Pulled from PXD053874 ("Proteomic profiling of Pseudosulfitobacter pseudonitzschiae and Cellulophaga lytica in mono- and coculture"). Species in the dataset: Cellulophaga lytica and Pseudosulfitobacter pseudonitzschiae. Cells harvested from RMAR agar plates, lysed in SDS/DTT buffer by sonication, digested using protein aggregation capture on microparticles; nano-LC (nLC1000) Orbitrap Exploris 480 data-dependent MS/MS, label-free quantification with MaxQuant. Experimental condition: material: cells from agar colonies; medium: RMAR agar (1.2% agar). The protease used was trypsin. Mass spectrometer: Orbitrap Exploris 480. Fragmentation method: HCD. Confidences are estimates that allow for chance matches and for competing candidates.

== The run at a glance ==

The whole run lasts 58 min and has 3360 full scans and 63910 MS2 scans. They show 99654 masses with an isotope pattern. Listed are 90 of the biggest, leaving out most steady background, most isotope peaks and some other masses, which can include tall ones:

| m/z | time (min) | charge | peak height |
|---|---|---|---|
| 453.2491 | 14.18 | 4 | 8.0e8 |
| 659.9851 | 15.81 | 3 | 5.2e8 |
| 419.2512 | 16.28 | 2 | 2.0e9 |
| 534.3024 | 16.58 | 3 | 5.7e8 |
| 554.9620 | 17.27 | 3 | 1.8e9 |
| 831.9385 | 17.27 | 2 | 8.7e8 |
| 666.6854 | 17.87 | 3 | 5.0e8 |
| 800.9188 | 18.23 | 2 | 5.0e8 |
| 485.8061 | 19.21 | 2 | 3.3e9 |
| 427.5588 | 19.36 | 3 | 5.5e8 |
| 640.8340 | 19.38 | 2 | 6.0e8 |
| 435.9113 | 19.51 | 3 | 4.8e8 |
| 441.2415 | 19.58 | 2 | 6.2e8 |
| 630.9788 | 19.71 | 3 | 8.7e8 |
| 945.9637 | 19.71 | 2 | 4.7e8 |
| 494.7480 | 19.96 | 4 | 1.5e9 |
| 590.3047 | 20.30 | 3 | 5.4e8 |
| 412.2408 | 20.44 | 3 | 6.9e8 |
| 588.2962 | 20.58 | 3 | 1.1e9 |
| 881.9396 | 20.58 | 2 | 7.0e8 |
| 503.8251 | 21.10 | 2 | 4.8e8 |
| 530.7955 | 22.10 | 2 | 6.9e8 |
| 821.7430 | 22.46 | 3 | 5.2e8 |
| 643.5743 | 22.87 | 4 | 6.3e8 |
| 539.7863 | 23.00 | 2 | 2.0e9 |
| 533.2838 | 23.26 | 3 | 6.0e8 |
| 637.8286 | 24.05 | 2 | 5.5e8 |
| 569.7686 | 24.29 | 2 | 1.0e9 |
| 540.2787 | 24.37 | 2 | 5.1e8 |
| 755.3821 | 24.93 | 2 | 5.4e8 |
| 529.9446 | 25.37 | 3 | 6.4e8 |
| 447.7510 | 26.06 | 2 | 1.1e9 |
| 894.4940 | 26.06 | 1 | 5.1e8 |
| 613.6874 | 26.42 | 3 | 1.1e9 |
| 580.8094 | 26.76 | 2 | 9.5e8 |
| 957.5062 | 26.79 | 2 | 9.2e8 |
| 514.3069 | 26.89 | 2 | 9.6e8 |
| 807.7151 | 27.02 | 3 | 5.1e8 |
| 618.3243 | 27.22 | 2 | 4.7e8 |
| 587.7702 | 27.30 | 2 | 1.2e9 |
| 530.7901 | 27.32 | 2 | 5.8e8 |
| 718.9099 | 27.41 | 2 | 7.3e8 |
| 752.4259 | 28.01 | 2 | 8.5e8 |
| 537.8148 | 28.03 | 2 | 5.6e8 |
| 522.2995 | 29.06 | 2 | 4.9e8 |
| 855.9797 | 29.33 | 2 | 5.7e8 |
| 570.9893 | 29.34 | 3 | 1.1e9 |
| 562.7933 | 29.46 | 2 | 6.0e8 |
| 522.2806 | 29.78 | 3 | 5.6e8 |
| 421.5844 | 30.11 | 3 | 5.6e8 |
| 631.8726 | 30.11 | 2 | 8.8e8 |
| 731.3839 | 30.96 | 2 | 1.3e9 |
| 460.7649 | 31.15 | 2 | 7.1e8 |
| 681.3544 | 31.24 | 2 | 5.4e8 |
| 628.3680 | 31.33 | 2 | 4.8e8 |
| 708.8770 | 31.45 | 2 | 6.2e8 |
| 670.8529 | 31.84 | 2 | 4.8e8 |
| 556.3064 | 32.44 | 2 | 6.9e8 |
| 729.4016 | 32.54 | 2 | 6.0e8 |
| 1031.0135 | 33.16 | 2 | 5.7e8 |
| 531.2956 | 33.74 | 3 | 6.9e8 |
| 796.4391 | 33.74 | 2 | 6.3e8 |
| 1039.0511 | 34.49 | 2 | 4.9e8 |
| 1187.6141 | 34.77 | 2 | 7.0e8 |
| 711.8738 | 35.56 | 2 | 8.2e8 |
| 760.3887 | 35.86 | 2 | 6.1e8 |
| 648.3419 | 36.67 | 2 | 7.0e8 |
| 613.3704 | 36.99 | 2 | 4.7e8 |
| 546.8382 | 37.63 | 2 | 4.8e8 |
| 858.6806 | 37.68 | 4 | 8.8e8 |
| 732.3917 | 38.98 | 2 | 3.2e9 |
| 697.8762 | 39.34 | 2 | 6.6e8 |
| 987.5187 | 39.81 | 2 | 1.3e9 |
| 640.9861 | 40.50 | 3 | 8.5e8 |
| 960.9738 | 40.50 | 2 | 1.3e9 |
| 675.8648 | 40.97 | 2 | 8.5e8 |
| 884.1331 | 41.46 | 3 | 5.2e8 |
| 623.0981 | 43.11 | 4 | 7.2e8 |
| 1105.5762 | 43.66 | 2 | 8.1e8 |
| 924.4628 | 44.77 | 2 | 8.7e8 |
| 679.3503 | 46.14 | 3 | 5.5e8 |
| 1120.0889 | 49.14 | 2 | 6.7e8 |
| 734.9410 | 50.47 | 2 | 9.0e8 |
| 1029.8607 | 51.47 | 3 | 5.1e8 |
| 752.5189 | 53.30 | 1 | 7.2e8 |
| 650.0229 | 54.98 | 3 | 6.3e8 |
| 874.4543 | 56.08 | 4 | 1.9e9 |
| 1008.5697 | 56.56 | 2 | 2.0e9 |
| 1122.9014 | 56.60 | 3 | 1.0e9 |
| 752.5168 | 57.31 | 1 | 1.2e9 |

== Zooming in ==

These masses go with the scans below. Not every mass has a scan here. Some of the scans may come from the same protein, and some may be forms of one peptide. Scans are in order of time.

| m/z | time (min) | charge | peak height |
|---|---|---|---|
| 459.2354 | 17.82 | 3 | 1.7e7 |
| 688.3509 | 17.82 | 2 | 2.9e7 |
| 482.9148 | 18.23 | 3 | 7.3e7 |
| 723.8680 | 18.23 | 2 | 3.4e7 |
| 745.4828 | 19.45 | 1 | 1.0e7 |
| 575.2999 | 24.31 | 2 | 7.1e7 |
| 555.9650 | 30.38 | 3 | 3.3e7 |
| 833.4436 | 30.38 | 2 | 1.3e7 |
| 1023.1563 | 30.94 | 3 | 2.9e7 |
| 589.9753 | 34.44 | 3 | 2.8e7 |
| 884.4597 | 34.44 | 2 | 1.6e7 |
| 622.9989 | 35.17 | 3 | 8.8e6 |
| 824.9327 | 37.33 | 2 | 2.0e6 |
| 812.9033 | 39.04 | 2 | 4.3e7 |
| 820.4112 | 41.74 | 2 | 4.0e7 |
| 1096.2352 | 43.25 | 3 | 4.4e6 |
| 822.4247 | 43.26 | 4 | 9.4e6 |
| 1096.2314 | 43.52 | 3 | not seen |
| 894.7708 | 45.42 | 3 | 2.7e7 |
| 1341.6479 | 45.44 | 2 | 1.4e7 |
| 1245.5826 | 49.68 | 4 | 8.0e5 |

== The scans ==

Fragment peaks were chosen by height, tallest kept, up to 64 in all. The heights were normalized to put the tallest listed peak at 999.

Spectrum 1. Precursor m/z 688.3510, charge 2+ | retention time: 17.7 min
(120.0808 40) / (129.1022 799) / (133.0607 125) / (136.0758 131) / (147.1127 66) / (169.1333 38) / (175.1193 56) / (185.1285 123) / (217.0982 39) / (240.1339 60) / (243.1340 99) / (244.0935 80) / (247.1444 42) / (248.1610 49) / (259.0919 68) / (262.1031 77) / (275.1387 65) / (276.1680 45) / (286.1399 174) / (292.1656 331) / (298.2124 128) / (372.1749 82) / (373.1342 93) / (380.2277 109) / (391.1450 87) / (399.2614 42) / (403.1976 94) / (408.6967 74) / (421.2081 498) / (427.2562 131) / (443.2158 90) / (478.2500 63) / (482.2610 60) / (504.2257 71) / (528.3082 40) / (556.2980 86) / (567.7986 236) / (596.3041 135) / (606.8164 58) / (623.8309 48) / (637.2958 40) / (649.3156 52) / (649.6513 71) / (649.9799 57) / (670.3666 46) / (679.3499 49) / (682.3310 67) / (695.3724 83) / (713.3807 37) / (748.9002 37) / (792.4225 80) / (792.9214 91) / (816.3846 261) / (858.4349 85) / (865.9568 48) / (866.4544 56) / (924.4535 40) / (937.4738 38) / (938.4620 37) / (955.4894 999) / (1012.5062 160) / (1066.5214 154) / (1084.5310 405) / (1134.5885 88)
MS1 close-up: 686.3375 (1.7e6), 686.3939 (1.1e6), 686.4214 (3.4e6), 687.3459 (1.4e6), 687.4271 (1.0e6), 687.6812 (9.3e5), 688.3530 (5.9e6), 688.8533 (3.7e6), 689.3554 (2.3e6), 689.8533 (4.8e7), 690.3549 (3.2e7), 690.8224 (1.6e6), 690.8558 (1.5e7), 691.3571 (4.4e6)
Peptide candidates:
1) YKEPYVNYATK, probability 99%
From: Carbamoyl-phosphate synthase, large subunit (Celly_0164, F0RGH4)
Matched peaks: 955.4894 (y8), 129.1022 (y1-18), 421.2081 (b3), 1084.5310 (y9), 292.1656 (b2), 1066.5214 (y9-18), 596.3041 (y5), 136.0758 (Y immonium), 403.1976 (b3-18), 858.4349 (y7), 695.3724 (y6), 147.1127 (y1), 275.1387 (b2-17), 478.2500 (y8(2+)), 482.2610 (y4), 606.8164 (y10(2+)), 679.3499 (precursor-18(2+)), 248.1610 (y2), 637.2958 (PYVNY internal), 937.4738 (y8-18), 938.4620 (y8-17)

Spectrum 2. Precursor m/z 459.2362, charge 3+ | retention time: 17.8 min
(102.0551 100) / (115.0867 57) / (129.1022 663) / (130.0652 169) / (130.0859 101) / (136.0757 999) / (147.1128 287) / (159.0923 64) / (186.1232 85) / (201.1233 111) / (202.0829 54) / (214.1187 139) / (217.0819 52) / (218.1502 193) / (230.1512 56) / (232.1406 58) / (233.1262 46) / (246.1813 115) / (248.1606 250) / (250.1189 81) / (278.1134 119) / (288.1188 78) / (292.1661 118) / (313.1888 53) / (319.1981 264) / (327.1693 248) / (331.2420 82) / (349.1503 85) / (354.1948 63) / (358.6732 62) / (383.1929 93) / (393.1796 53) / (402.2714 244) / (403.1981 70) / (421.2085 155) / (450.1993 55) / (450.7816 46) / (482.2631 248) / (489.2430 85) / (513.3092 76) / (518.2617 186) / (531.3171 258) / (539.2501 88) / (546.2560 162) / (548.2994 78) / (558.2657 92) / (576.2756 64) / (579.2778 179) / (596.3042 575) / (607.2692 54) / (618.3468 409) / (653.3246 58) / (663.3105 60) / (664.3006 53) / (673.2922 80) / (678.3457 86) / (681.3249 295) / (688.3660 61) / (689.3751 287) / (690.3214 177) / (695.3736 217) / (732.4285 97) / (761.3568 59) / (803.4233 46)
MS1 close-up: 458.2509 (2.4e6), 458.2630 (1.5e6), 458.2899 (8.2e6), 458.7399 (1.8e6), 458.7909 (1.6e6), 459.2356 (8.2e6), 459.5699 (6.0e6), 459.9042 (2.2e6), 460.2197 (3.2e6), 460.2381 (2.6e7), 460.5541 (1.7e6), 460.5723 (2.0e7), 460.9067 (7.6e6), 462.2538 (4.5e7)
Same neutral mass as scan 1, at another charge and at about the same time. Shared peaks include that scan's b2, b3, y1, y2, y4, y5 and y6.
Peptide candidates:
1) YKEPYVNYATK, probability 99%
From: Carbamoyl-phosphate synthase, large subunit (Celly_0164, F0RGH4)
Matched peaks: 136.0757 (Y immonium), 129.1022 (y1-18), 596.3042 (y5), 681.3249 (b5), 147.1128 (y1), 319.1981 (y3), 248.1606 (y2), 482.2631 (y4), 695.3736 (y6), 518.2617 (b4), 579.2778 (y5-17), 421.2085 (b3), 214.1187 (VN internal), 278.1134 (NY internal), 292.1661 (b2), 130.0859 (y1-17), 102.0551 (E immonium), 678.3457 (y6-17), 349.1503 (NYA internal), 186.1232 (VN-28 internal), 250.1189 (NY-28 internal), 403.1981 (b3-18), 663.3105 (b5-18), 230.1512 (y2-18), 450.1993 (NYAT internal), 664.3006 (b5-17)

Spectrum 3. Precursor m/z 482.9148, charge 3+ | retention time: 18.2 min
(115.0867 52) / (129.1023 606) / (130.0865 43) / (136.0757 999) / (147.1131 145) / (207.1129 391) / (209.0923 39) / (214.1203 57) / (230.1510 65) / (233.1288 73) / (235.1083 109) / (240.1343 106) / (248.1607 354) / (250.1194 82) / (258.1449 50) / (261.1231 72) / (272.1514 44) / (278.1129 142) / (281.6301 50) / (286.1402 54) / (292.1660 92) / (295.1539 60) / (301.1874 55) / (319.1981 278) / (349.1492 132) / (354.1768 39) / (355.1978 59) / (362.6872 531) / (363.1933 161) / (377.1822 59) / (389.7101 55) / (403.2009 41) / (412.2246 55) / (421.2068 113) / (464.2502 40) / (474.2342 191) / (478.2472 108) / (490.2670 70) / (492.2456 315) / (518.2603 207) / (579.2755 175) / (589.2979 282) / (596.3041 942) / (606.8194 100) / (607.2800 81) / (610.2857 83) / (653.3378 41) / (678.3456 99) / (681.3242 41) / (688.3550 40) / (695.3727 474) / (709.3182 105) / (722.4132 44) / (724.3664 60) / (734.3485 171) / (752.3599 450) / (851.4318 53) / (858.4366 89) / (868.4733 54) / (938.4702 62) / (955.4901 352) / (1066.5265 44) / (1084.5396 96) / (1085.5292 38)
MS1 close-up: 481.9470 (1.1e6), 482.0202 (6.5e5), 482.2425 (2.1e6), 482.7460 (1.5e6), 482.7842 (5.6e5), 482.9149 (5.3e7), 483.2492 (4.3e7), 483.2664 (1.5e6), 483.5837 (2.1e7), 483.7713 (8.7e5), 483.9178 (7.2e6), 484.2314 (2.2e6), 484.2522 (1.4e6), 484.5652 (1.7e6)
Compared with scan 1, the neutral mass is about 71.04 Da heavier. The peaks in common include scan 1's y2, y5, y6, y7, y8, y8(2+), y9 and y10(2+). Shifted by that mass: scan 1's b3 to 492.2456 (b4 here).
Peptide candidates:
1) AYKEPYVNYATK, probability 99%
From: Carbamoyl-phosphate synthase, large subunit (Celly_0164, F0RGH4)
Matched peaks: 136.0757 (Y immonium), 596.3041 (y5), 129.1023 (y1-18), 695.3727 (y6), 752.3599 (b6), 207.1129 (a2), 248.1607 (y2), 955.4901 (y8), 492.2456 (b4), 589.2979 (b5), 319.1981 (y3), 518.2603 (YKEP internal), 474.2342 (b4-18), 579.2755 (y5-17), 734.3485 (b6-18), 147.1131 (y1), 278.1129 (NY internal), 349.1492 (NYA internal), 421.2068 (y7-17(2+)), 235.1083 (b2), 478.2472 (y8(2+)), 240.1343 (KE-18 internal), 606.8194 (y10(2+)), 678.3456 (y6-17), 1084.5396 (y9), 292.1660 (YK internal), 858.4366 (y7), 250.1194 (NY-28 internal), 233.1288 (PY-28 internal), 261.1231 (PY internal), 230.1510 (y2-18), 938.4702 (y8-17), 724.3664 (a6), 295.1539 (b5(2+)), 377.1822 (YVN internal), 355.1978 (KEP internal), 214.1203 (VN internal), 301.1874 (y3-18), 851.4318 (b7), 258.1449 (KE internal), 1066.5265 (y9-18), 130.0865 (y1-17), 688.3550 (y11(2+)), 464.2502 (y4-18)

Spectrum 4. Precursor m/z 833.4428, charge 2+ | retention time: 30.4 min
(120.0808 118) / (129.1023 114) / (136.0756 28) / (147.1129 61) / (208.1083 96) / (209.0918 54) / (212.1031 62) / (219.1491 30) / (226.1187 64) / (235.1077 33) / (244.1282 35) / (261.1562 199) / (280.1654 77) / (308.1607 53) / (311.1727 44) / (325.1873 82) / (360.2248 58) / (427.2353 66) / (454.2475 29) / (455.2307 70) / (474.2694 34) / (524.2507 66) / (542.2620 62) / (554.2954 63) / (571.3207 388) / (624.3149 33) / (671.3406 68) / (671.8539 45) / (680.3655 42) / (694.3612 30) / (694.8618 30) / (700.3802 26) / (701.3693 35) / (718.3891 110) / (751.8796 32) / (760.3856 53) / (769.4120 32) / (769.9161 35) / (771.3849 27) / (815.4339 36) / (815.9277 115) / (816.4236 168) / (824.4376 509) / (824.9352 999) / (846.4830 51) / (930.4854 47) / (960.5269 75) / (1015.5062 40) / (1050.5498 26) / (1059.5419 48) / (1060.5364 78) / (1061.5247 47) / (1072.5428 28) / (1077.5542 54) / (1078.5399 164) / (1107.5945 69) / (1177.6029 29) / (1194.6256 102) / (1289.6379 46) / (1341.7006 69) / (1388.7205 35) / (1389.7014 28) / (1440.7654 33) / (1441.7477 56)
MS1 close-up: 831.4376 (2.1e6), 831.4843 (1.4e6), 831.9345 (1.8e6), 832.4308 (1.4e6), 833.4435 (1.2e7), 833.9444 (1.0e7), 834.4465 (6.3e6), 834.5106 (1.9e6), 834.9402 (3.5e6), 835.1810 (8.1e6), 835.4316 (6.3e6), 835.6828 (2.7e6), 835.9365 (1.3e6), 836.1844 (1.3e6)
Peptide candidates:
1) QPVFSFNKFPNVNK, probability 99%
From: Carbamoyl-phosphate synthase, large subunit (Celly_0164, F0RGH4)
Matched peaks: 824.9352 (precursor-17(2+)), 824.4376 (precursor-18(2+)), 571.3207 (y5), 261.1562 (y2), 1078.5399 (b9-17), 120.0808 (F immonium), 129.1023 (y1-18), 718.3891 (y6), 1194.6256 (y10), 208.1083 (b2-18), 325.1873 (b3), 960.5269 (y8), 455.2307 (b4-17), 1341.7006 (y11), 1107.5945 (y9), 226.1187 (b2), 554.2954 (y9(2+)), 212.1031 (PN internal), 542.2620 (b5-17), 147.1129 (y1), 360.2248 (y3), 1077.5542 (b9-18), 209.0918 (b2-17), 308.1607 (b3-17), 760.3856 (b13(2+)), 846.4830 (y7), 930.4854 (b8-18), 1289.6379 (b11-17), 311.1727 (PNV internal), 244.1282 (y2-17), 769.9161 (y13(2+) iso1), 701.3693 (y6-17), 474.2694 (y4), 1440.7654 (y12), 235.1077 (FS internal), 769.4120 (y13(2+)), 751.8796 (b13-17(2+)), 694.8618 (b12-18(2+) iso1), 694.3612 (b12-18(2+)), 1177.6029 (y10-17), 454.2475 (b4-18)

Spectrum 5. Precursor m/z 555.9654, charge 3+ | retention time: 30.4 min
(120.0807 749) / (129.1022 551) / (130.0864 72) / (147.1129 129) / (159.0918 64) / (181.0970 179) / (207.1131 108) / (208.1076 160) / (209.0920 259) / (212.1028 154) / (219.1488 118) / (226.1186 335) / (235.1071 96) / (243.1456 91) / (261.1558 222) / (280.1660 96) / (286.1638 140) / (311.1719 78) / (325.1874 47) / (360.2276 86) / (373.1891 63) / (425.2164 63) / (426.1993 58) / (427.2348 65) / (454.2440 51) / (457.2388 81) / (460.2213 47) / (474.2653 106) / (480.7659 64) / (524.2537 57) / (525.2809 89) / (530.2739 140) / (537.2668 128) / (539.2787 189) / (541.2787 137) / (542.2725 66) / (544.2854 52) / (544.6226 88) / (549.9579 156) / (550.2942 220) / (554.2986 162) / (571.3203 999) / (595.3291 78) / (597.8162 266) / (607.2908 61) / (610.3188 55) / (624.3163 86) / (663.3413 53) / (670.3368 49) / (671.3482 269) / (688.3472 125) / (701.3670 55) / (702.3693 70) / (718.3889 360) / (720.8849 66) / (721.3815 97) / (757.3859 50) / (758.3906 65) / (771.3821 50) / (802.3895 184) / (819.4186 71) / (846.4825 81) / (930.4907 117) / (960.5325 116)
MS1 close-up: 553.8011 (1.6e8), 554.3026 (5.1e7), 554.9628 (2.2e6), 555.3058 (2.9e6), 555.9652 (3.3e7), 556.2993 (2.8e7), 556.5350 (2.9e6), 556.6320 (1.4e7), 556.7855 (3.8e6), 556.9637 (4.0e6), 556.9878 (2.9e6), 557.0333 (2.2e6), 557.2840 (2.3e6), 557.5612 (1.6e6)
Same neutral mass as scan 4, in a different charge state and at about the same time. The peaks in common include that scan's y2, y3, y4, y5, y6, y7, y8 and y9(2+).
Peptide candidates:
1) QPVFSFNKFPNVNK, probability 99%
From: Carbamoyl-phosphate synthase, large subunit (Celly_0164, F0RGH4)
Matched peaks: 571.3203 (y5), 120.0807 (F immonium), 129.1022 (y1-18), 718.3889 (y6), 226.1186 (b2), 671.3482 (y11(2+)), 597.8162 (y10(2+)), 209.0920 (b2-17), 261.1558 (y2), 550.2942 (precursor-18(3+) iso1), 539.2787 (b9-18(2+)), 802.3895 (b7-18), 554.2986 (y9(2+)), 208.1076 (b2-18), 549.9579 (precursor-18(3+)), 212.1028 (PN internal), 286.1638 (y5(2+)), 541.2787 (b5-18), 147.1129 (y1), 688.3472 (b6-18), 930.4907 (b8-18), 960.5325 (y8), 207.1131 (FS-28 internal), 474.2653 (y4), 721.3815 (y12(2+) iso1), 235.1071 (FS internal), 243.1456 (y2-18), 360.2276 (y3), 457.2388 (y4-17), 846.4825 (y7), 311.1719 (PNV internal), 130.0864 (y1-17), 720.8849 (y12(2+)), 480.7659 (y8(2+)), 425.2164 (PNVN internal), 701.3670 (y6-17), 454.2440 (b4-18), 325.1874 (b3)

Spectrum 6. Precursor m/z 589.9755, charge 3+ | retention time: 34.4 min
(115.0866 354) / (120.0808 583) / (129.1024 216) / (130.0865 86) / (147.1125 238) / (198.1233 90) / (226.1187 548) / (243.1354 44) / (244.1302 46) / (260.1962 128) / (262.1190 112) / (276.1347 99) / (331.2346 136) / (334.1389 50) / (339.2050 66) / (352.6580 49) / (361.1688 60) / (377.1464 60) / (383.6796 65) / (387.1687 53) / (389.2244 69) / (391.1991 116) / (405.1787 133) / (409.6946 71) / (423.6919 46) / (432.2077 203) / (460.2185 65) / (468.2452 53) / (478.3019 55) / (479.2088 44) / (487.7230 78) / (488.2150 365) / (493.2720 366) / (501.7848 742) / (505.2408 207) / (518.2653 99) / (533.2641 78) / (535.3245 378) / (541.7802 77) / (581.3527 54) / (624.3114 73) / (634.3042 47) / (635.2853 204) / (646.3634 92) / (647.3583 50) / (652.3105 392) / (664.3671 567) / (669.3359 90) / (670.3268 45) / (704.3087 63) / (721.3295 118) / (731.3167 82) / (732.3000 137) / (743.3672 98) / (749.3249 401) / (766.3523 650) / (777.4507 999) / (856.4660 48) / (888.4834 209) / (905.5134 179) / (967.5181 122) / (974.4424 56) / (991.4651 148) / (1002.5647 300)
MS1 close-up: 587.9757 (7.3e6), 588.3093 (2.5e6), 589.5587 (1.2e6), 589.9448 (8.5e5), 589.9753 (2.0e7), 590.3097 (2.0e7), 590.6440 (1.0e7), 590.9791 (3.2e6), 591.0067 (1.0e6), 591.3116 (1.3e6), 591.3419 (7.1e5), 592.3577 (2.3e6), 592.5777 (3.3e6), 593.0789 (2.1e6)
Peptide candidates:
1) KDFNFNPQLEGFAIK, probability 99%
From: Carbamoyl-phosphate synthase, large subunit (Celly_0164, F0RGH4)
Matched peaks: 777.4507 (y7), 501.7848 (y9(2+)), 766.3523 (b6), 120.0808 (F immonium), 664.3671 (y6), 226.1187 (b2-18), 749.3249 (b6-17), 652.3105 (b5), 535.3245 (y5), 493.2720 (y9-17(2+)), 488.2150 (b4-17), 1002.5647 (y9), 147.1125 (y1), 129.1024 (y1-18), 888.4834 (y8-17), 505.2408 (b4), 635.2853 (b5-17), 432.2077 (b7(2+)), 905.5134 (y8), 991.4651 (b8), 331.2346 (y3), 405.1787 (EGFA internal), 260.1962 (y2), 391.1991 (b3), 262.1190 (FN internal), 276.1347 (GFA internal), 646.3634 (y6-18), 130.0865 (y1-17), 487.7230 (b8-17(2+)), 624.3114 (a5), 339.2050 (PQL internal), 383.6796 (b6(2+)), 377.1464 (DFN internal), 974.4424 (b8-17), 478.3019 (y4), 468.2452 (PQLE internal), 334.1389 (EGF internal), 634.3042 (b5-18), 244.1302 (b2), 423.6919 (b7-17(2+)), 243.1354 (LE internal)

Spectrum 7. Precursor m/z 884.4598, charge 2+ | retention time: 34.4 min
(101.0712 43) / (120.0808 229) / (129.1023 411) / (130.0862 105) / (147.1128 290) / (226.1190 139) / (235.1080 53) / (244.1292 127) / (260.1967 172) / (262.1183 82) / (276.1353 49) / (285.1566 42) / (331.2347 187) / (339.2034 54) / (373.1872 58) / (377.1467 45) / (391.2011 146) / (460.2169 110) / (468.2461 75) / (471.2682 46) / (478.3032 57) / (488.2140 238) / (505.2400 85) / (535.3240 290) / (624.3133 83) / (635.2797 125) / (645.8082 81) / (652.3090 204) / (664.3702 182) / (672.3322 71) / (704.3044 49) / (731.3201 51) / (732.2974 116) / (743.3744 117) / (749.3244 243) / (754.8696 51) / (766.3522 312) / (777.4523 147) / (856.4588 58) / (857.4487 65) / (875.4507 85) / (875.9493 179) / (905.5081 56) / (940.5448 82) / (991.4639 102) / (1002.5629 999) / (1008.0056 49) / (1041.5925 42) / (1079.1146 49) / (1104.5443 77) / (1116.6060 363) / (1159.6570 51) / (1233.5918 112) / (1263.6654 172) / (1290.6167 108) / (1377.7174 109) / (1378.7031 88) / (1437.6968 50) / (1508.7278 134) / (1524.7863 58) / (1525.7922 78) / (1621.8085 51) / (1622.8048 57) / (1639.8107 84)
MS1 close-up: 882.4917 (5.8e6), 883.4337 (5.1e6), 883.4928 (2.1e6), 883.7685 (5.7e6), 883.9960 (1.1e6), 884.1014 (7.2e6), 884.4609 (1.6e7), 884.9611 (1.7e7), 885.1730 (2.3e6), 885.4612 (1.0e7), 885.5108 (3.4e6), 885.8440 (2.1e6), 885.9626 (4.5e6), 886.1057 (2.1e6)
The same neutral mass as scan 6, in a different charge state and at about the same time. The peaks in common include scan 6's y2, y3, y4, y5, y6, y7, y8 and y9.
Peptide candidates:
1) KDFNFNPQLEGFAIK, probability 99%
From: Carbamoyl-phosphate synthase, large subunit (Celly_0164, F0RGH4)
Matched peaks: 1002.5629 (y9), 129.1023 (y1-18), 1116.6060 (y10), 766.3522 (b6), 147.1128 (y1), 535.3240 (y5), 749.3244 (b6-17), 488.2140 (b4-17), 120.0808 (F immonium), 652.3090 (b5), 331.2347 (y3), 664.3702 (y6), 875.9493 (precursor-17(2+)), 260.1967 (y2), 1263.6654 (y11), 777.4523 (y7), 391.2011 (b3), 226.1190 (b2-18), 1508.7278 (b13), 244.1292 (b2), 635.2797 (b5-17), 1233.5918 (b10), 1377.7174 (y12), 1290.6167 (b11), 130.0862 (y1-17), 991.4639 (b8), 505.2400 (b4), 875.4507 (precursor-18(2+)), 1639.8107 (y14), 624.3133 (a5), 262.1183 (FN internal), 645.8082 (b11(2+)), 1525.7922 (y13 iso1), 1104.5443 (b9), 468.2461 (PQLE internal), 672.3322 (PQLEGF internal), 373.1872 (b3-18), 1524.7863 (y13), 478.3032 (y4), 1622.8048 (b14 iso1), 905.5081 (y8), 339.2034 (PQL internal), 754.8696 (b13(2+)), 1621.8085 (b14), 276.1353 (GFA internal), 377.1467 (DFN internal), 101.0712 (Q immonium)

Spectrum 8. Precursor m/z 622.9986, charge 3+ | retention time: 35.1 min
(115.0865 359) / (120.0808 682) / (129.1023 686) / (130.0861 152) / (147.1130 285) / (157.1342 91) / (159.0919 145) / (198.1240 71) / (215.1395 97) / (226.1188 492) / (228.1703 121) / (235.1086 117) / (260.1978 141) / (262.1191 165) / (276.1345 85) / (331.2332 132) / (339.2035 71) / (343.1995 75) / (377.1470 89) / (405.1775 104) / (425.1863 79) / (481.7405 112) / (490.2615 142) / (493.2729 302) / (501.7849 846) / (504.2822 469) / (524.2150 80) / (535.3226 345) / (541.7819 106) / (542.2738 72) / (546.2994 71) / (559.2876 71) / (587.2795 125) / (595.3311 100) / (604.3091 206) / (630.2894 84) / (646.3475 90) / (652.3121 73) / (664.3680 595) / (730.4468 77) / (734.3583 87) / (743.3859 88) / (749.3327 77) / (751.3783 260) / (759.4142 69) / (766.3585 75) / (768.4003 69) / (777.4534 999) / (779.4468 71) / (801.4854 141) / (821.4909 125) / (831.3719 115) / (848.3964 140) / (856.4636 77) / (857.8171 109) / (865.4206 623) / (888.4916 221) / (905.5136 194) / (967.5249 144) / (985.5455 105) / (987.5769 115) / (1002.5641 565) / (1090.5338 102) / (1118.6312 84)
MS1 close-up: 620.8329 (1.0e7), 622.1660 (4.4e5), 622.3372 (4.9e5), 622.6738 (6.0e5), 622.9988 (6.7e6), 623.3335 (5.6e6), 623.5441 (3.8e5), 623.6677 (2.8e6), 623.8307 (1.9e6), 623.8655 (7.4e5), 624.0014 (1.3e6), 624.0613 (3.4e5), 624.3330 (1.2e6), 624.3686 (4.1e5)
Compared with scan 7, this peptide measures about 99.07 Da heavier. Recurring here: scan 7's y1, y2, y3, y5, y6, y7, y8 and y9. Moved by the same mass: scan 7's b2 to 343.1995 (b3 here), b3 to 490.2615 (b4 here), b4 to 604.3091 (b5 here), b5 to 751.3783 (b6 here), b6 to 865.4206 (b7 here).
Peptide candidates:
1) VKDFNFNPQLEGFAIK, probability 99%
From: Carbamoyl-phosphate synthase, large subunit (Celly_0164, F0RGH4)
Matched peaks: 777.4534 (y7), 501.7849 (y9(2+)), 129.1023 (y1-18), 120.0808 (F immonium), 865.4206 (b7), 664.3680 (y6), 1002.5641 (y9), 226.1188 (PQ internal), 535.3226 (y5), 493.2729 (y9-17(2+)), 147.1130 (y1), 751.3783 (b6), 888.4916 (y8-17), 604.3091 (b5), 905.5136 (y8), 262.1191 (FN internal), 130.0861 (y1-17), 490.2615 (b4), 260.1978 (y2), 848.3964 (b7-17), 331.2332 (y3), 587.2795 (b5-17), 228.1703 (b2), 481.7405 (b8(2+)), 985.5455 (y9-17), 405.1775 (EGFA internal), 1090.5338 (b9), 377.1470 (DFN internal), 734.3583 (b6-17), 276.1345 (GFA internal), 524.2150 (DFNF internal), 343.1995 (b3), 339.2035 (PQL internal), 198.1240 (PQ-28 internal)

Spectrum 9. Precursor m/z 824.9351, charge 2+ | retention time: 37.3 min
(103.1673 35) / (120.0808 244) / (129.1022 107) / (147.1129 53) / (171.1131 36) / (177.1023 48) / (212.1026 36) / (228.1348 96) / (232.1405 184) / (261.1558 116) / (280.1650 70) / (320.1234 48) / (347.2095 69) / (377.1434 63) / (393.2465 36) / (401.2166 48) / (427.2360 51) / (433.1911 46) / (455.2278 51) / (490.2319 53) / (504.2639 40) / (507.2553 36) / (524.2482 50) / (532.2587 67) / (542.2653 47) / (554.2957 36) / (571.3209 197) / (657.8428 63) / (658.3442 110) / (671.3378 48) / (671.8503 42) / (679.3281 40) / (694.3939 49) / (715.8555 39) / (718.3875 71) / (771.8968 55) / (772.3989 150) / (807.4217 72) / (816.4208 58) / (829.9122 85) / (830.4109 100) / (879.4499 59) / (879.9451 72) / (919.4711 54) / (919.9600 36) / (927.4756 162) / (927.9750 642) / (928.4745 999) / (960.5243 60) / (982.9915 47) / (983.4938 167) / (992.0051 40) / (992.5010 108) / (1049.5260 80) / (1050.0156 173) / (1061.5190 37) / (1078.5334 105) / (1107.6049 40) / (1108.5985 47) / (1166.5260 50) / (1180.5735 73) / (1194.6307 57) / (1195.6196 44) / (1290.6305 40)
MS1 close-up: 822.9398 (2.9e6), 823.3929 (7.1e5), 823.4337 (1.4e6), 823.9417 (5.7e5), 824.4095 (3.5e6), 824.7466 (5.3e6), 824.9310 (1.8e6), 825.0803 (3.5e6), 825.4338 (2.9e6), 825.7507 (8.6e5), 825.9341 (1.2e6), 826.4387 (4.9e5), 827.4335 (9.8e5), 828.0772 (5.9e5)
Relative to scan 4, the neutral mass is about 17.02 Da lighter. Recurring here: that scan's y1, y2, y5, y6, y8, y9, y9(2+) and y10.
Peptide candidates:
1) [-17.0265]-QPVFSFNKFPNVNK, probability 90%
From: Carbamoyl-phosphate synthase, large subunit (Celly_0164, F0RGH4)
Matched peaks: 120.0808 (F immonium), 571.3209 (y5), 261.1558 (y2), 129.1022 (y1-18), 1078.5334 (b9), 718.3875 (y6), 280.1650 (a3), 960.5243 (y8), 816.4208 (precursor-17(2+)), 1194.6307 (y10), 147.1129 (y1), 455.2278 (b4), 427.2360 (a4), 524.2482 (b5-18), 1108.5985 (y9 iso1), 542.2653 (b5), 1107.6049 (y9), 1061.5190 (b9-17), 554.2957 (y9(2+))

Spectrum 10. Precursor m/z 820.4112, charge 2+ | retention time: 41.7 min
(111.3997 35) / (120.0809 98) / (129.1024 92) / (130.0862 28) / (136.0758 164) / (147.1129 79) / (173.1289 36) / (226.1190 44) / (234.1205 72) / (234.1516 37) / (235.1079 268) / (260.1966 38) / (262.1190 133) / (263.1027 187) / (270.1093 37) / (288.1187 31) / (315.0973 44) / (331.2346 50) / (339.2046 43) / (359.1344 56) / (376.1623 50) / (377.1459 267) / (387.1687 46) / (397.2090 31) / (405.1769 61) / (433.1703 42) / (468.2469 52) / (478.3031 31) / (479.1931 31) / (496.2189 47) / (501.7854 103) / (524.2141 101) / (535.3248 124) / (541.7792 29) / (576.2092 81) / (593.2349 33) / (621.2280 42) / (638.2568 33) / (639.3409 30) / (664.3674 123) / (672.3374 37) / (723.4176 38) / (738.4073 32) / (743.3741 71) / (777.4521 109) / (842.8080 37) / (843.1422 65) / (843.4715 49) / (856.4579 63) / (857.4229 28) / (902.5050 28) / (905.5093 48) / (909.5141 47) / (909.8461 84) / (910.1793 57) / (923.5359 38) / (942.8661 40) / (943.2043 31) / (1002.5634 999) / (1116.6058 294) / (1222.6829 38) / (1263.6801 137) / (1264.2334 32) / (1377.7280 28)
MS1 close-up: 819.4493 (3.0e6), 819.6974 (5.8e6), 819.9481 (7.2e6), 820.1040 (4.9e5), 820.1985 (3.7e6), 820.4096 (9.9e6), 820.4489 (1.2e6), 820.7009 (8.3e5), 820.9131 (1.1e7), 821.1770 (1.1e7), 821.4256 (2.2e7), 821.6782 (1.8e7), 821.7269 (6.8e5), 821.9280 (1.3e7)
Relative to scan 6, this peptide measures about 128.10 Da lighter. Shared peaks include scan 6's y3, y4, y5, y6, y7, y8, y9 and y9(2+). Moved by the same mass: that scan's b3 to 263.1027 (b2 here), b4 to 377.1459 (b3 here), b5 to 524.2141 (b4 here), b6 to 638.2568 (b5 here).
Peptide candidates:
1) DFNFNPQLEGFAIK, probability 99%
From: Carbamoyl-phosphate synthase, large subunit (Celly_0164, F0RGH4)
Matched peaks: 1002.5634 (y9), 1116.6058 (y10), 235.1079 (a2), 377.1459 (b3), 263.1027 (b2), 1263.6801 (y11), 262.1190 (FN internal), 535.3248 (y5), 664.3674 (y6), 777.4521 (y7), 501.7854 (y9(2+)), 524.2141 (b4), 120.0809 (F immonium), 129.1024 (y1-18), 147.1129 (y1), 405.1769 (EGFA internal), 359.1344 (b3-18), 468.2469 (PQLE internal), 331.2346 (y3), 376.1623 (NFN internal), 905.5093 (y8), 496.2189 (a4), 226.1190 (PQ internal), 339.2046 (PQL internal), 621.2280 (b5-17), 260.1966 (y2), 672.3374 (PQLEGF internal), 638.2568 (b5), 478.3031 (y4), 1377.7280 (y12), 130.0862 (y1-17)

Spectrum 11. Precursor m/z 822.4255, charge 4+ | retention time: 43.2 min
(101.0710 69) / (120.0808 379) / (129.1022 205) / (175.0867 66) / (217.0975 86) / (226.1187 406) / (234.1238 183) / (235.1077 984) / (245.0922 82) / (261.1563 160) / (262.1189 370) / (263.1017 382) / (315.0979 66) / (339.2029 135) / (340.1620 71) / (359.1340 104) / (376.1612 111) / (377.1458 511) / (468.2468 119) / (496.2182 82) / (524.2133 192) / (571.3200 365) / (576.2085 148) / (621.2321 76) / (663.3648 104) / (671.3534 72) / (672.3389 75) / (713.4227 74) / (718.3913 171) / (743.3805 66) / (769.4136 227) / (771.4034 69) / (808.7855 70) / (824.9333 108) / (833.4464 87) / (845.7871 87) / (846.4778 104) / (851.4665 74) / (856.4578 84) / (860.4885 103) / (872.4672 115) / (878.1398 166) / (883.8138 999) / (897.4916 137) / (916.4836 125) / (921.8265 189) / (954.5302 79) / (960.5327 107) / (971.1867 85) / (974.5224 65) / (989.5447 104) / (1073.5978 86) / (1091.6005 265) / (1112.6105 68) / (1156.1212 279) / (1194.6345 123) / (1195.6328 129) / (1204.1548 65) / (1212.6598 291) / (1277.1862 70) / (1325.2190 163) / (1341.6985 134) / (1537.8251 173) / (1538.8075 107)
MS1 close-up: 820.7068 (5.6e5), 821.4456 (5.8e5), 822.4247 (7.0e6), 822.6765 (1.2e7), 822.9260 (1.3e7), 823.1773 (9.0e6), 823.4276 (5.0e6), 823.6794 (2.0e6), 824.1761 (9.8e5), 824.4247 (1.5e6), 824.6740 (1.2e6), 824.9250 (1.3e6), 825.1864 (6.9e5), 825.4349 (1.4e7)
Against scan 5, the neutral mass is about 1620.80 Da heavier. Shared peaks include scan 5's y2, y5, y6, y7, y8 and y11(2+).
Peptide candidates:
1) DFNFNPQLEGFAIKQPVFSFNKFPNVNK, probability 99%
From: Carbamoyl-phosphate synthase, large subunit (Celly_0164, F0RGH4)
Matched peaks: 883.8138 (y23(3+)), 235.1077 (a2), 377.1458 (b3), 226.1187 (PQ internal), 263.1017 (b2), 120.0808 (F immonium), 262.1189 (FN internal), 571.3200 (y5), 1212.6598 (y21(2+)), 1156.1212 (y20(2+)), 1091.6005 (y19(2+)), 769.4136 (y13(2+)), 129.1022 (y1-18), 524.2133 (b4), 921.8265 (y24(3+)), 234.1238 (FN-28 internal), 1537.8251 (y13), 718.3913 (y6), 1325.2190 (y23(2+)), 261.1563 (y2), 897.4916 (y15(2+)), 339.2029 (PQL internal), 1341.6985 (y11), 1195.6328 (y10 iso1), 1194.6345 (y10), 468.2468 (PQLE internal), 376.1612 (NFN internal), 824.9333 (y14-17(2+)), 960.5327 (y8), 989.5447 (y17(2+)), 359.1340 (b3-18), 846.4778 (y7), 833.4464 (y14(2+)), 496.2182 (a4), 245.0922 (b2-18), 621.2321 (b5-17), 672.3389 (PQLEGF internal), 851.4665 (y22(3+)), 671.3534 (y11(2+)), 340.1620 (NPQ internal), 808.7855 (y21(3+)), 101.0710 (Q immonium), 1204.1548 (y21-17(2+))

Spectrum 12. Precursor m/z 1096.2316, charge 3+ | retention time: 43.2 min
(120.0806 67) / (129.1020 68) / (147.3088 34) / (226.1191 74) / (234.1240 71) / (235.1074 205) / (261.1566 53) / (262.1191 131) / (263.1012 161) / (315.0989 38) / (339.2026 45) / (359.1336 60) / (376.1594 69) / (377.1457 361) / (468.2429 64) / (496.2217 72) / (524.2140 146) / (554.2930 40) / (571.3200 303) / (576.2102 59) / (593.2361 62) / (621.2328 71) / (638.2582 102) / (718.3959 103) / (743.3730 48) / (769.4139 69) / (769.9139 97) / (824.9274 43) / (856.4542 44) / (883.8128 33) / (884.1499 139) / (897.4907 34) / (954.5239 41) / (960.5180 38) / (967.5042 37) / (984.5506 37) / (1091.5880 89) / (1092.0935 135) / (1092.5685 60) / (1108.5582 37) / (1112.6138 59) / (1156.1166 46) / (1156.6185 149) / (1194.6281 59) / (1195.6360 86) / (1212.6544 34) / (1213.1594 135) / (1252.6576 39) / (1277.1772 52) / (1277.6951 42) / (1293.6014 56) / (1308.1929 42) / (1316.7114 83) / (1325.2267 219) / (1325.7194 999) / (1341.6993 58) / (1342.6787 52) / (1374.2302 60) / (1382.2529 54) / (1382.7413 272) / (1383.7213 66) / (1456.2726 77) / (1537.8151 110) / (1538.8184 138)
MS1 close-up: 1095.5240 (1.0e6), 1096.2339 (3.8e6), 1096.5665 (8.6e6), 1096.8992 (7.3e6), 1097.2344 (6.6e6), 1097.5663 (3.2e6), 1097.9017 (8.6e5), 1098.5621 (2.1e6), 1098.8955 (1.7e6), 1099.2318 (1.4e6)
Same neutral mass as scan 11, at another charge and at about the same time. Shared peaks include that scan's y11, y13, y13(2+), y15(2+), y19(2+), y20(2+), y21(2+) and y23(2+).
Peptide candidates:
1) DFNFNPQLEGFAIKQPVFSFNKFPNVNK, probability 99%
From: Carbamoyl-phosphate synthase, large subunit (Celly_0164, F0RGH4)
Matched peaks: 377.1457 (b3), 571.3200 (y5), 1325.2267 (y23(2+)), 235.1074 (a2), 263.1012 (b2), 524.2140 (b4), 1538.8184 (y13 iso1), 1092.0935 (y19(2+) iso1), 262.1191 (FN internal), 1537.8151 (y13), 718.3959 (y6), 638.2582 (b5), 769.9139 (y13(2+) iso1), 1091.5880 (y19(2+)), 1195.6360 (y10 iso1), 1316.7114 (y23-17(2+)), 226.1191 (PQ internal), 496.2217 (a4), 234.1240 (FN-28 internal), 621.2328 (b5-17), 376.1594 (NFN internal), 769.4139 (y13(2+)), 129.1020 (y1-18), 120.0806 (F immonium), 468.2429 (PQLE internal), 359.1336 (b3-18), 1194.6281 (y10), 1341.6993 (y11), 1382.2529 (y24(2+)), 261.1566 (y2), 1156.1166 (y20(2+)), 339.2026 (PQL internal), 824.9274 (y14-17(2+)), 554.2930 (y9(2+)), 960.5180 (y8), 1212.6544 (y21(2+)), 897.4907 (y15(2+))

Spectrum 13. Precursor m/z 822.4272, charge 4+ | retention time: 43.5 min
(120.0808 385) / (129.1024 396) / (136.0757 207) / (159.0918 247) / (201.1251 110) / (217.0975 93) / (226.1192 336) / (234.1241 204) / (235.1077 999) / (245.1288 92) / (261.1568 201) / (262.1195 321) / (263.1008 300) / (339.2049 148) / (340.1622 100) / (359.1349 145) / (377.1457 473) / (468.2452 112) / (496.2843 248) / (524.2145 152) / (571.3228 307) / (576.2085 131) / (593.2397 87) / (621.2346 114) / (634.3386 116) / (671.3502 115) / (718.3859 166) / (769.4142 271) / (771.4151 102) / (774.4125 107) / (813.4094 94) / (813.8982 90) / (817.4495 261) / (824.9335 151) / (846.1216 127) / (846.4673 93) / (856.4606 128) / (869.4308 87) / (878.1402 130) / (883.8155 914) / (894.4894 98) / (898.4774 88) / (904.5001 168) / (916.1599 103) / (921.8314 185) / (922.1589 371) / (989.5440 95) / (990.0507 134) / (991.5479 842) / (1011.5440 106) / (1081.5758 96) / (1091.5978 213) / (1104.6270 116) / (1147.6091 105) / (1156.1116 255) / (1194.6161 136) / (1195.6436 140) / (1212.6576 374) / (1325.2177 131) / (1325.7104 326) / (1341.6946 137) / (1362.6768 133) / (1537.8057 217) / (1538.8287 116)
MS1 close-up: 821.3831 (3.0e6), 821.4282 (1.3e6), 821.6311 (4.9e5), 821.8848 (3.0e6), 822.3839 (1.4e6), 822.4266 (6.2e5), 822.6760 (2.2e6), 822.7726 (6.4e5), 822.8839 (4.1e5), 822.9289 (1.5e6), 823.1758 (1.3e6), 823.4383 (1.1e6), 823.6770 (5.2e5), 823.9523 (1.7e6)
The same neutral mass as scan 12, in a different charge state and at about the same time. Recurring here: scan 12's y10, y11, y13, y13(2+), y19(2+), y20(2+), y21(2+) and y23(2+).
Peptide candidates:
1) DFNFNPQLEGFAIKQPVFSFNKFPNVNK, probability 99%
From: Carbamoyl-phosphate synthase, large subunit (Celly_0164, F0RGH4)
Matched peaks: 235.1077 (a2), 883.8155 (y23(3+)), 377.1457 (b3), 129.1024 (y1-18), 120.0808 (F immonium), 1212.6576 (y21(2+)), 922.1589 (y24(3+) iso1), 226.1192 (PQ internal), 1325.7104 (y23(2+) iso1), 262.1195 (FN internal), 571.3228 (y5), 263.1008 (b2), 769.4142 (y13(2+)), 1156.1116 (y20(2+)), 1537.8057 (y13), 1091.5978 (y19(2+)), 234.1241 (FN-28 internal), 261.1568 (y2), 921.8314 (y24(3+)), 718.3859 (y6), 524.2145 (b4), 824.9335 (y14-17(2+)), 339.2049 (PQL internal), 359.1349 (b3-18), 1341.6946 (y11), 1194.6161 (y10), 990.0507 (y17(2+) iso1), 1325.2177 (y23(2+)), 671.3502 (y11(2+)), 621.2346 (b5-17), 468.2452 (PQLE internal), 1147.6091 (y20-17(2+)), 340.1622 (NPQ internal), 989.5440 (y17(2+)), 846.4673 (y7), 245.1288 (FP internal)

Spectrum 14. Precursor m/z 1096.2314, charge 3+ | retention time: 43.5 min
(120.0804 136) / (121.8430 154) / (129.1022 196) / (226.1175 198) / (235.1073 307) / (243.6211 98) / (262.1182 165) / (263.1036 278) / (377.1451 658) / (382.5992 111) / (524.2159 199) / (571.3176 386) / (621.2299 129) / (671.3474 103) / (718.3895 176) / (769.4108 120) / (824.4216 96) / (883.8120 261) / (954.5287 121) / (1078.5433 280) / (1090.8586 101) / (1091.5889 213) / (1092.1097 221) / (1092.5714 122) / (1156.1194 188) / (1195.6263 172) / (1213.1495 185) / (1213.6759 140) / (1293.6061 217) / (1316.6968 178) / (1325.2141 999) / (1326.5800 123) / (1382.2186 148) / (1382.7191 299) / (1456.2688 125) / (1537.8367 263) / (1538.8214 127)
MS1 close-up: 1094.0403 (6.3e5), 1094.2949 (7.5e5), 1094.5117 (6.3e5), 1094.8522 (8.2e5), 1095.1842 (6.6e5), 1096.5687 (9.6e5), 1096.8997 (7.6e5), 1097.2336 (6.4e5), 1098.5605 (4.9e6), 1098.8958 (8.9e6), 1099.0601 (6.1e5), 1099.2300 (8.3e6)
The same neutral mass as scan 11, in a different charge state and at about the same time. The peaks in common include scan 11's y5, y6, y11(2+), y13, y13(2+), y19(2+), y20(2+) and y23(2+).
Peptide candidates:
1) DFNFNPQLEGFAIKQPVFSFNKFPNVNK, probability 90%
From: Carbamoyl-phosphate synthase, large subunit (Celly_0164, F0RGH4)
Matched peaks: 1325.2141 (y23(2+)), 377.1451 (b3), 571.3176 (y5), 235.1073 (a2), 1382.7191 (y24(2+) iso1), 263.1036 (b2), 1537.8367 (y13), 1091.5889 (y19(2+)), 524.2159 (b4), 226.1175 (PQ internal), 129.1022 (y1-18), 1156.1194 (y20(2+)), 1316.6968 (y23-17(2+)), 718.3895 (y6), 262.1182 (FN internal), 1382.2186 (y24(2+)), 120.0804 (F immonium), 621.2299 (b5-17), 769.4108 (y13(2+)), 671.3474 (y11(2+)), 824.4216 (y14-18(2+))

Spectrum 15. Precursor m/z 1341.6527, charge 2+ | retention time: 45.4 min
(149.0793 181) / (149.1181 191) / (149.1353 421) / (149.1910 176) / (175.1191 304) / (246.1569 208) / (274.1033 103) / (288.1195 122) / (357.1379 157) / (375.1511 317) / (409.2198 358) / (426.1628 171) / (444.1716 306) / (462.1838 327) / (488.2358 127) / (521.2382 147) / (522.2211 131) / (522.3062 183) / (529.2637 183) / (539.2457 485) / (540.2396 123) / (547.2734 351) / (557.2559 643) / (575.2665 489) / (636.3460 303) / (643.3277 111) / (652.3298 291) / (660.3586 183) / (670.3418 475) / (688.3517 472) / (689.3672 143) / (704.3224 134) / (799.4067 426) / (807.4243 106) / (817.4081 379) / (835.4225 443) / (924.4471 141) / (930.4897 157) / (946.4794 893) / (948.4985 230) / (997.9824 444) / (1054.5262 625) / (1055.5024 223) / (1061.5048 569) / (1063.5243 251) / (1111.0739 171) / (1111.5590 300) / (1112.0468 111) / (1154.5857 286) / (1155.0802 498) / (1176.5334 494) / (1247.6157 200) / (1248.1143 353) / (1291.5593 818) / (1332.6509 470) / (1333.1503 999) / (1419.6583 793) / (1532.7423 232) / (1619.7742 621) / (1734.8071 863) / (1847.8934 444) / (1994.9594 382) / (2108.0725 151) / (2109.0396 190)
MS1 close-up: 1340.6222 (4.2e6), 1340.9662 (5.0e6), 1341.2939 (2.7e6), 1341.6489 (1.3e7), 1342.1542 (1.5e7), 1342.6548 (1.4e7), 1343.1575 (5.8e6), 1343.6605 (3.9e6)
Peptide candidates:
1) STGESILFIDSLKDDDFYNLYAR, probability 99%
From: Carbamoyl-phosphate synthase, large subunit (Celly_0164, F0RGH4)
Matched peaks: 1333.1503 (precursor-17(2+)), 946.4794 (y7), 1734.8071 (y14), 1291.5593 (y10), 1419.6583 (y11), 557.2559 (b6-18), 1054.5262 (y17(2+)), 1619.7742 (y13), 1061.5048 (y8), 1155.0802 (y19(2+) iso1), 1176.5334 (y9), 575.2665 (b6), 670.3418 (b7-18), 688.3517 (b7), 1332.6509 (precursor-18(2+)), 997.9824 (y16(2+)), 1847.8934 (y15), 835.4225 (b8), 799.4067 (y6), 1994.9594 (y16), 817.4081 (b8-18), 409.2198 (y3), 1248.1143 (y21(2+) iso1), 547.2734 (a6), 462.1838 (b5), 375.1511 (b4), 444.1716 (b5-18), 175.1191 (y1), 636.3460 (y5), 1154.5857 (y19(2+)), 1063.5243 (b10), 1532.7423 (y12), 948.4985 (b9), 246.1569 (y2), 1247.6157 (y21(2+)), 522.3062 (y4), 660.3586 (a7), 1111.0739 (y18(2+)), 930.4897 (b9-18), 357.1379 (b4-18), 924.4471 (y15(2+)), 288.1195 (TGE internal), 807.4243 (a8), 274.1033 (GES internal)

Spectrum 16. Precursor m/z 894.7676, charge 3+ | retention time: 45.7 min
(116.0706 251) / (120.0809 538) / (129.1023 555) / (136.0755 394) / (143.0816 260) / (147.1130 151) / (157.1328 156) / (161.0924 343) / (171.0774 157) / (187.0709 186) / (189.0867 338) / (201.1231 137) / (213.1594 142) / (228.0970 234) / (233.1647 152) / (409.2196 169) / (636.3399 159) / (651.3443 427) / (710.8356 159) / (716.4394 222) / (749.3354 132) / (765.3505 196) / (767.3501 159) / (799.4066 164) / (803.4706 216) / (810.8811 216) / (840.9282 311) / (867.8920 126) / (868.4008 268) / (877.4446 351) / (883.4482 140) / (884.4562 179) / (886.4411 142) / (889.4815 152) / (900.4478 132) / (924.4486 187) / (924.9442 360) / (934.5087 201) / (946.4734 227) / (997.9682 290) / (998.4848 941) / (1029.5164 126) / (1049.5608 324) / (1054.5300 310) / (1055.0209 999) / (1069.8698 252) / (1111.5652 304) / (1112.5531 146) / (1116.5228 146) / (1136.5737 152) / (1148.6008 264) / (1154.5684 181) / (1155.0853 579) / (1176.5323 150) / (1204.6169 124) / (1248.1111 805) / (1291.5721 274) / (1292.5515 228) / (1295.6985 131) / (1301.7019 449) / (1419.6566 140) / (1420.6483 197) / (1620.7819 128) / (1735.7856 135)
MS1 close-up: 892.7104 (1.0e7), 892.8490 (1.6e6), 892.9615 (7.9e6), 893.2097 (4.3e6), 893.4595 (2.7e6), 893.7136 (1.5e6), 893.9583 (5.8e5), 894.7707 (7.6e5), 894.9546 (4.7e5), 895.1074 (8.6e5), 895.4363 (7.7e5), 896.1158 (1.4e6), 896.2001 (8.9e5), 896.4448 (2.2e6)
Same neutral mass as scan 15, at another charge and at about the same time. Recurring here: that scan's y7, y9, y10, y11, y15(2+), y16(2+), y17(2+) and y19(2+).
Peptide candidates:
1) STGESILFIDSLKDDDFYNLYAR, probability 99%
From: Carbamoyl-phosphate synthase, large subunit (Celly_0164, F0RGH4)
Matched peaks: 120.0809 (F immonium), 136.0755 (Y immonium), 924.9442 (y15(2+) iso1), 161.0924 (a2), 189.0867 (b2), 1054.5300 (y17(2+)), 997.9682 (y16(2+)), 1291.5721 (y10), 228.0970 (b3-18), 946.4734 (y7), 1420.6483 (y11 iso1), 924.4486 (y15(2+)), 1154.5684 (y19(2+)), 409.2196 (y3), 799.4066 (y6), 636.3399 (y5), 171.0774 (b2-18), 1176.5323 (y9), 1419.6566 (y11), 867.8920 (y14(2+))

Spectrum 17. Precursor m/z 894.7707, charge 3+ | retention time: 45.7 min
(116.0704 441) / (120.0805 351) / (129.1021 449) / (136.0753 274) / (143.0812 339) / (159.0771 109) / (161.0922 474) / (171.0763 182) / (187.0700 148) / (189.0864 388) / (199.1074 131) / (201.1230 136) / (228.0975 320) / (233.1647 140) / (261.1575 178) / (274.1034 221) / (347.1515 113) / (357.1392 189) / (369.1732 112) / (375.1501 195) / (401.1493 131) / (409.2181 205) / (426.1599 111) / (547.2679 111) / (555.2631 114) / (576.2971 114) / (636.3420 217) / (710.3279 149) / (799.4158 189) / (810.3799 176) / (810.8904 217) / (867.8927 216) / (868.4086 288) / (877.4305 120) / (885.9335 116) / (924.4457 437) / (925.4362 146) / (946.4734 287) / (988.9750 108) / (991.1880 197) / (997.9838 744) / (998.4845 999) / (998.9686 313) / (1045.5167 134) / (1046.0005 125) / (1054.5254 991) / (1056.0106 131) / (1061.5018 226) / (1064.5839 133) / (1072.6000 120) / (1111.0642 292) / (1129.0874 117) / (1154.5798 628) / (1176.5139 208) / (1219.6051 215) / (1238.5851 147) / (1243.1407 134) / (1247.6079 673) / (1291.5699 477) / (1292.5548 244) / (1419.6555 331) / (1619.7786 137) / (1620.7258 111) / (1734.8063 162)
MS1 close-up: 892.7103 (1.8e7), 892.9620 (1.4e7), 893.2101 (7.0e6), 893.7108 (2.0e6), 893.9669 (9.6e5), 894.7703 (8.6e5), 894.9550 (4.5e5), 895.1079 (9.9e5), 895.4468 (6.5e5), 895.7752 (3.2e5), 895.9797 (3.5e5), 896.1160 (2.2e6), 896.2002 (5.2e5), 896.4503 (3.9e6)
Same neutral mass as scan 15, in a different charge state and at about the same time. The peaks in common include that scan's y13, y14, y15(2+), y16(2+), y17(2+), y18(2+), y19(2+) and y21(2+).
Peptide candidates:
1) STGESILFIDSLKDDDFYNLYAR, probability 99%
From: Carbamoyl-phosphate synthase, large subunit (Celly_0164, F0RGH4)
Matched peaks: 998.4845 (y16(2+) iso1), 1054.5254 (y17(2+)), 997.9838 (y16(2+)), 1247.6079 (y21(2+)), 1154.5798 (y19(2+)), 1291.5699 (y10), 161.0922 (a2), 924.4457 (y15(2+)), 189.0864 (b2), 120.0805 (F immonium), 1419.6555 (y11), 228.0975 (b3-18), 1111.0642 (y18(2+)), 946.4734 (y7), 136.0753 (Y immonium), 1061.5018 (y8), 274.1034 (GES internal), 636.3420 (y5), 867.8927 (y14(2+)), 1176.5139 (y9), 409.2181 (y3), 375.1501 (b4), 799.4158 (y6), 357.1392 (b4-18), 171.0763 (b2-18), 261.1575 (LF internal), 810.3799 (y13(2+)), 1734.8063 (y14), 710.3279 (y11(2+)), 187.0700 (GE internal), 1238.5851 (y21-18(2+)), 233.1647 (LF-28 internal), 1619.7786 (y13), 201.1230 (SI internal), 1045.5167 (b10-18), 1046.0005 (y17-17(2+)), 159.0771 (TG internal), 988.9750 (y16-18(2+))

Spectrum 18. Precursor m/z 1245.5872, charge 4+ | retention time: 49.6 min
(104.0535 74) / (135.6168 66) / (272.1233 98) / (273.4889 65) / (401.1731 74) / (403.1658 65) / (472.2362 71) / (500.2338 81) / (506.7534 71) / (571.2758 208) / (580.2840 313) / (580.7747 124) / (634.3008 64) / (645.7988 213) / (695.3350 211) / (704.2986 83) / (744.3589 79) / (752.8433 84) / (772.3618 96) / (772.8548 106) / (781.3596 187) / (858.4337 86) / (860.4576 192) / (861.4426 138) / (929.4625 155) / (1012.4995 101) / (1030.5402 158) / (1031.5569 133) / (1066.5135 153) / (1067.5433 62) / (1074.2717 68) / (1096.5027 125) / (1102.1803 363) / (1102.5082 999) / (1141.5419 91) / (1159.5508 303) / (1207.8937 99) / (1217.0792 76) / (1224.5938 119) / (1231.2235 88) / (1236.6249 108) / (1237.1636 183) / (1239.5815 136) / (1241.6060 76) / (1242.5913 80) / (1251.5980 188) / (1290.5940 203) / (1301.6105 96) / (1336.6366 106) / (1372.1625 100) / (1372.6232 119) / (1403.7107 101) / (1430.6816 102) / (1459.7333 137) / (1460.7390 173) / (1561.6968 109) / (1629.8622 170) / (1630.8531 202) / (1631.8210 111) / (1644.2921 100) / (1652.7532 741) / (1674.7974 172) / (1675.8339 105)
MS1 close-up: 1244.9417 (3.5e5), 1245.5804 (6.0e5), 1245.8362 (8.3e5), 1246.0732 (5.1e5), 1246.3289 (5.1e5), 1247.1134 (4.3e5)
Peptide candidates: no reliable match

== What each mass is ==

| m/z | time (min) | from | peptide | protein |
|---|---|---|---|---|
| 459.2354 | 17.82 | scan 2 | YKEPYVNYATK | Carbamoyl-phosphate synthase, large subunit (F0RGH4) |
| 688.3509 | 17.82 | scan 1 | YKEPYVNYATK | Carbamoyl-phosphate synthase, large subunit (F0RGH4) |
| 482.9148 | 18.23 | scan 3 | AYKEPYVNYATK | Carbamoyl-phosphate synthase, large subunit (F0RGH4) |
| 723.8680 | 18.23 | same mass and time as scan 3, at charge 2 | AYKEPYVNYATK | Carbamoyl-phosphate synthase, large subunit (F0RGH4) |
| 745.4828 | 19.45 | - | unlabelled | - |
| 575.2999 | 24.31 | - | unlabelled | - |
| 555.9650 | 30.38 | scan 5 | QPVFSFNKFPNVNK | Carbamoyl-phosphate synthase, large subunit (F0RGH4) |
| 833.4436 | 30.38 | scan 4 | QPVFSFNKFPNVNK | Carbamoyl-phosphate synthase, large subunit (F0RGH4) |
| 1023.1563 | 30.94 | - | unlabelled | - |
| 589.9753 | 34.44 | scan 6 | KDFNFNPQLEGFAIK | Carbamoyl-phosphate synthase, large subunit (F0RGH4) |
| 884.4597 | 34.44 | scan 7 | KDFNFNPQLEGFAIK | Carbamoyl-phosphate synthase, large subunit (F0RGH4) |
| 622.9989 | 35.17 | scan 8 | VKDFNFNPQLEGFAIK | Carbamoyl-phosphate synthase, large subunit (F0RGH4) |
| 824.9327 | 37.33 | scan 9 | [-17.0265]-QPVFSFNKFPNVNK | Carbamoyl-phosphate synthase, large subunit (F0RGH4) |
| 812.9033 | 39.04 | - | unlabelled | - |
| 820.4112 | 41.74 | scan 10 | DFNFNPQLEGFAIK | Carbamoyl-phosphate synthase, large subunit (F0RGH4) |
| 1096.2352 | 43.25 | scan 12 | DFNFNPQLEGFAIKQPVFSFNKFPNVNK | Carbamoyl-phosphate synthase, large subunit (F0RGH4) |
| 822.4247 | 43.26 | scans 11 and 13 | DFNFNPQLEGFAIKQPVFSFNKFPNVNK | Carbamoyl-phosphate synthase, large subunit (F0RGH4) |
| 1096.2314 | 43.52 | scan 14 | DFNFNPQLEGFAIKQPVFSFNKFPNVNK | Carbamoyl-phosphate synthase, large subunit (F0RGH4) |
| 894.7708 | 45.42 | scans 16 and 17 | STGESILFIDSLKDDDFYNLYAR | Carbamoyl-phosphate synthase, large subunit (F0RGH4) |
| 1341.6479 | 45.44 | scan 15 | STGESILFIDSLKDDDFYNLYAR | Carbamoyl-phosphate synthase, large subunit (F0RGH4) |
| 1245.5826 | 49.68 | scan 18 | unlabelled | - |

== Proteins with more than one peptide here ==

- Scans 1, 2, 3, 4, 5, 6, 7, 8, 9, 10, 11, 12, 13, 14, 15, 16 and 17: 8 peptides of Carbamoyl-phosphate synthase, large subunit (Celly_0164, F0RGH4). These scans cover residues 865-876, 884-913 and 921-943 of its 950 residues.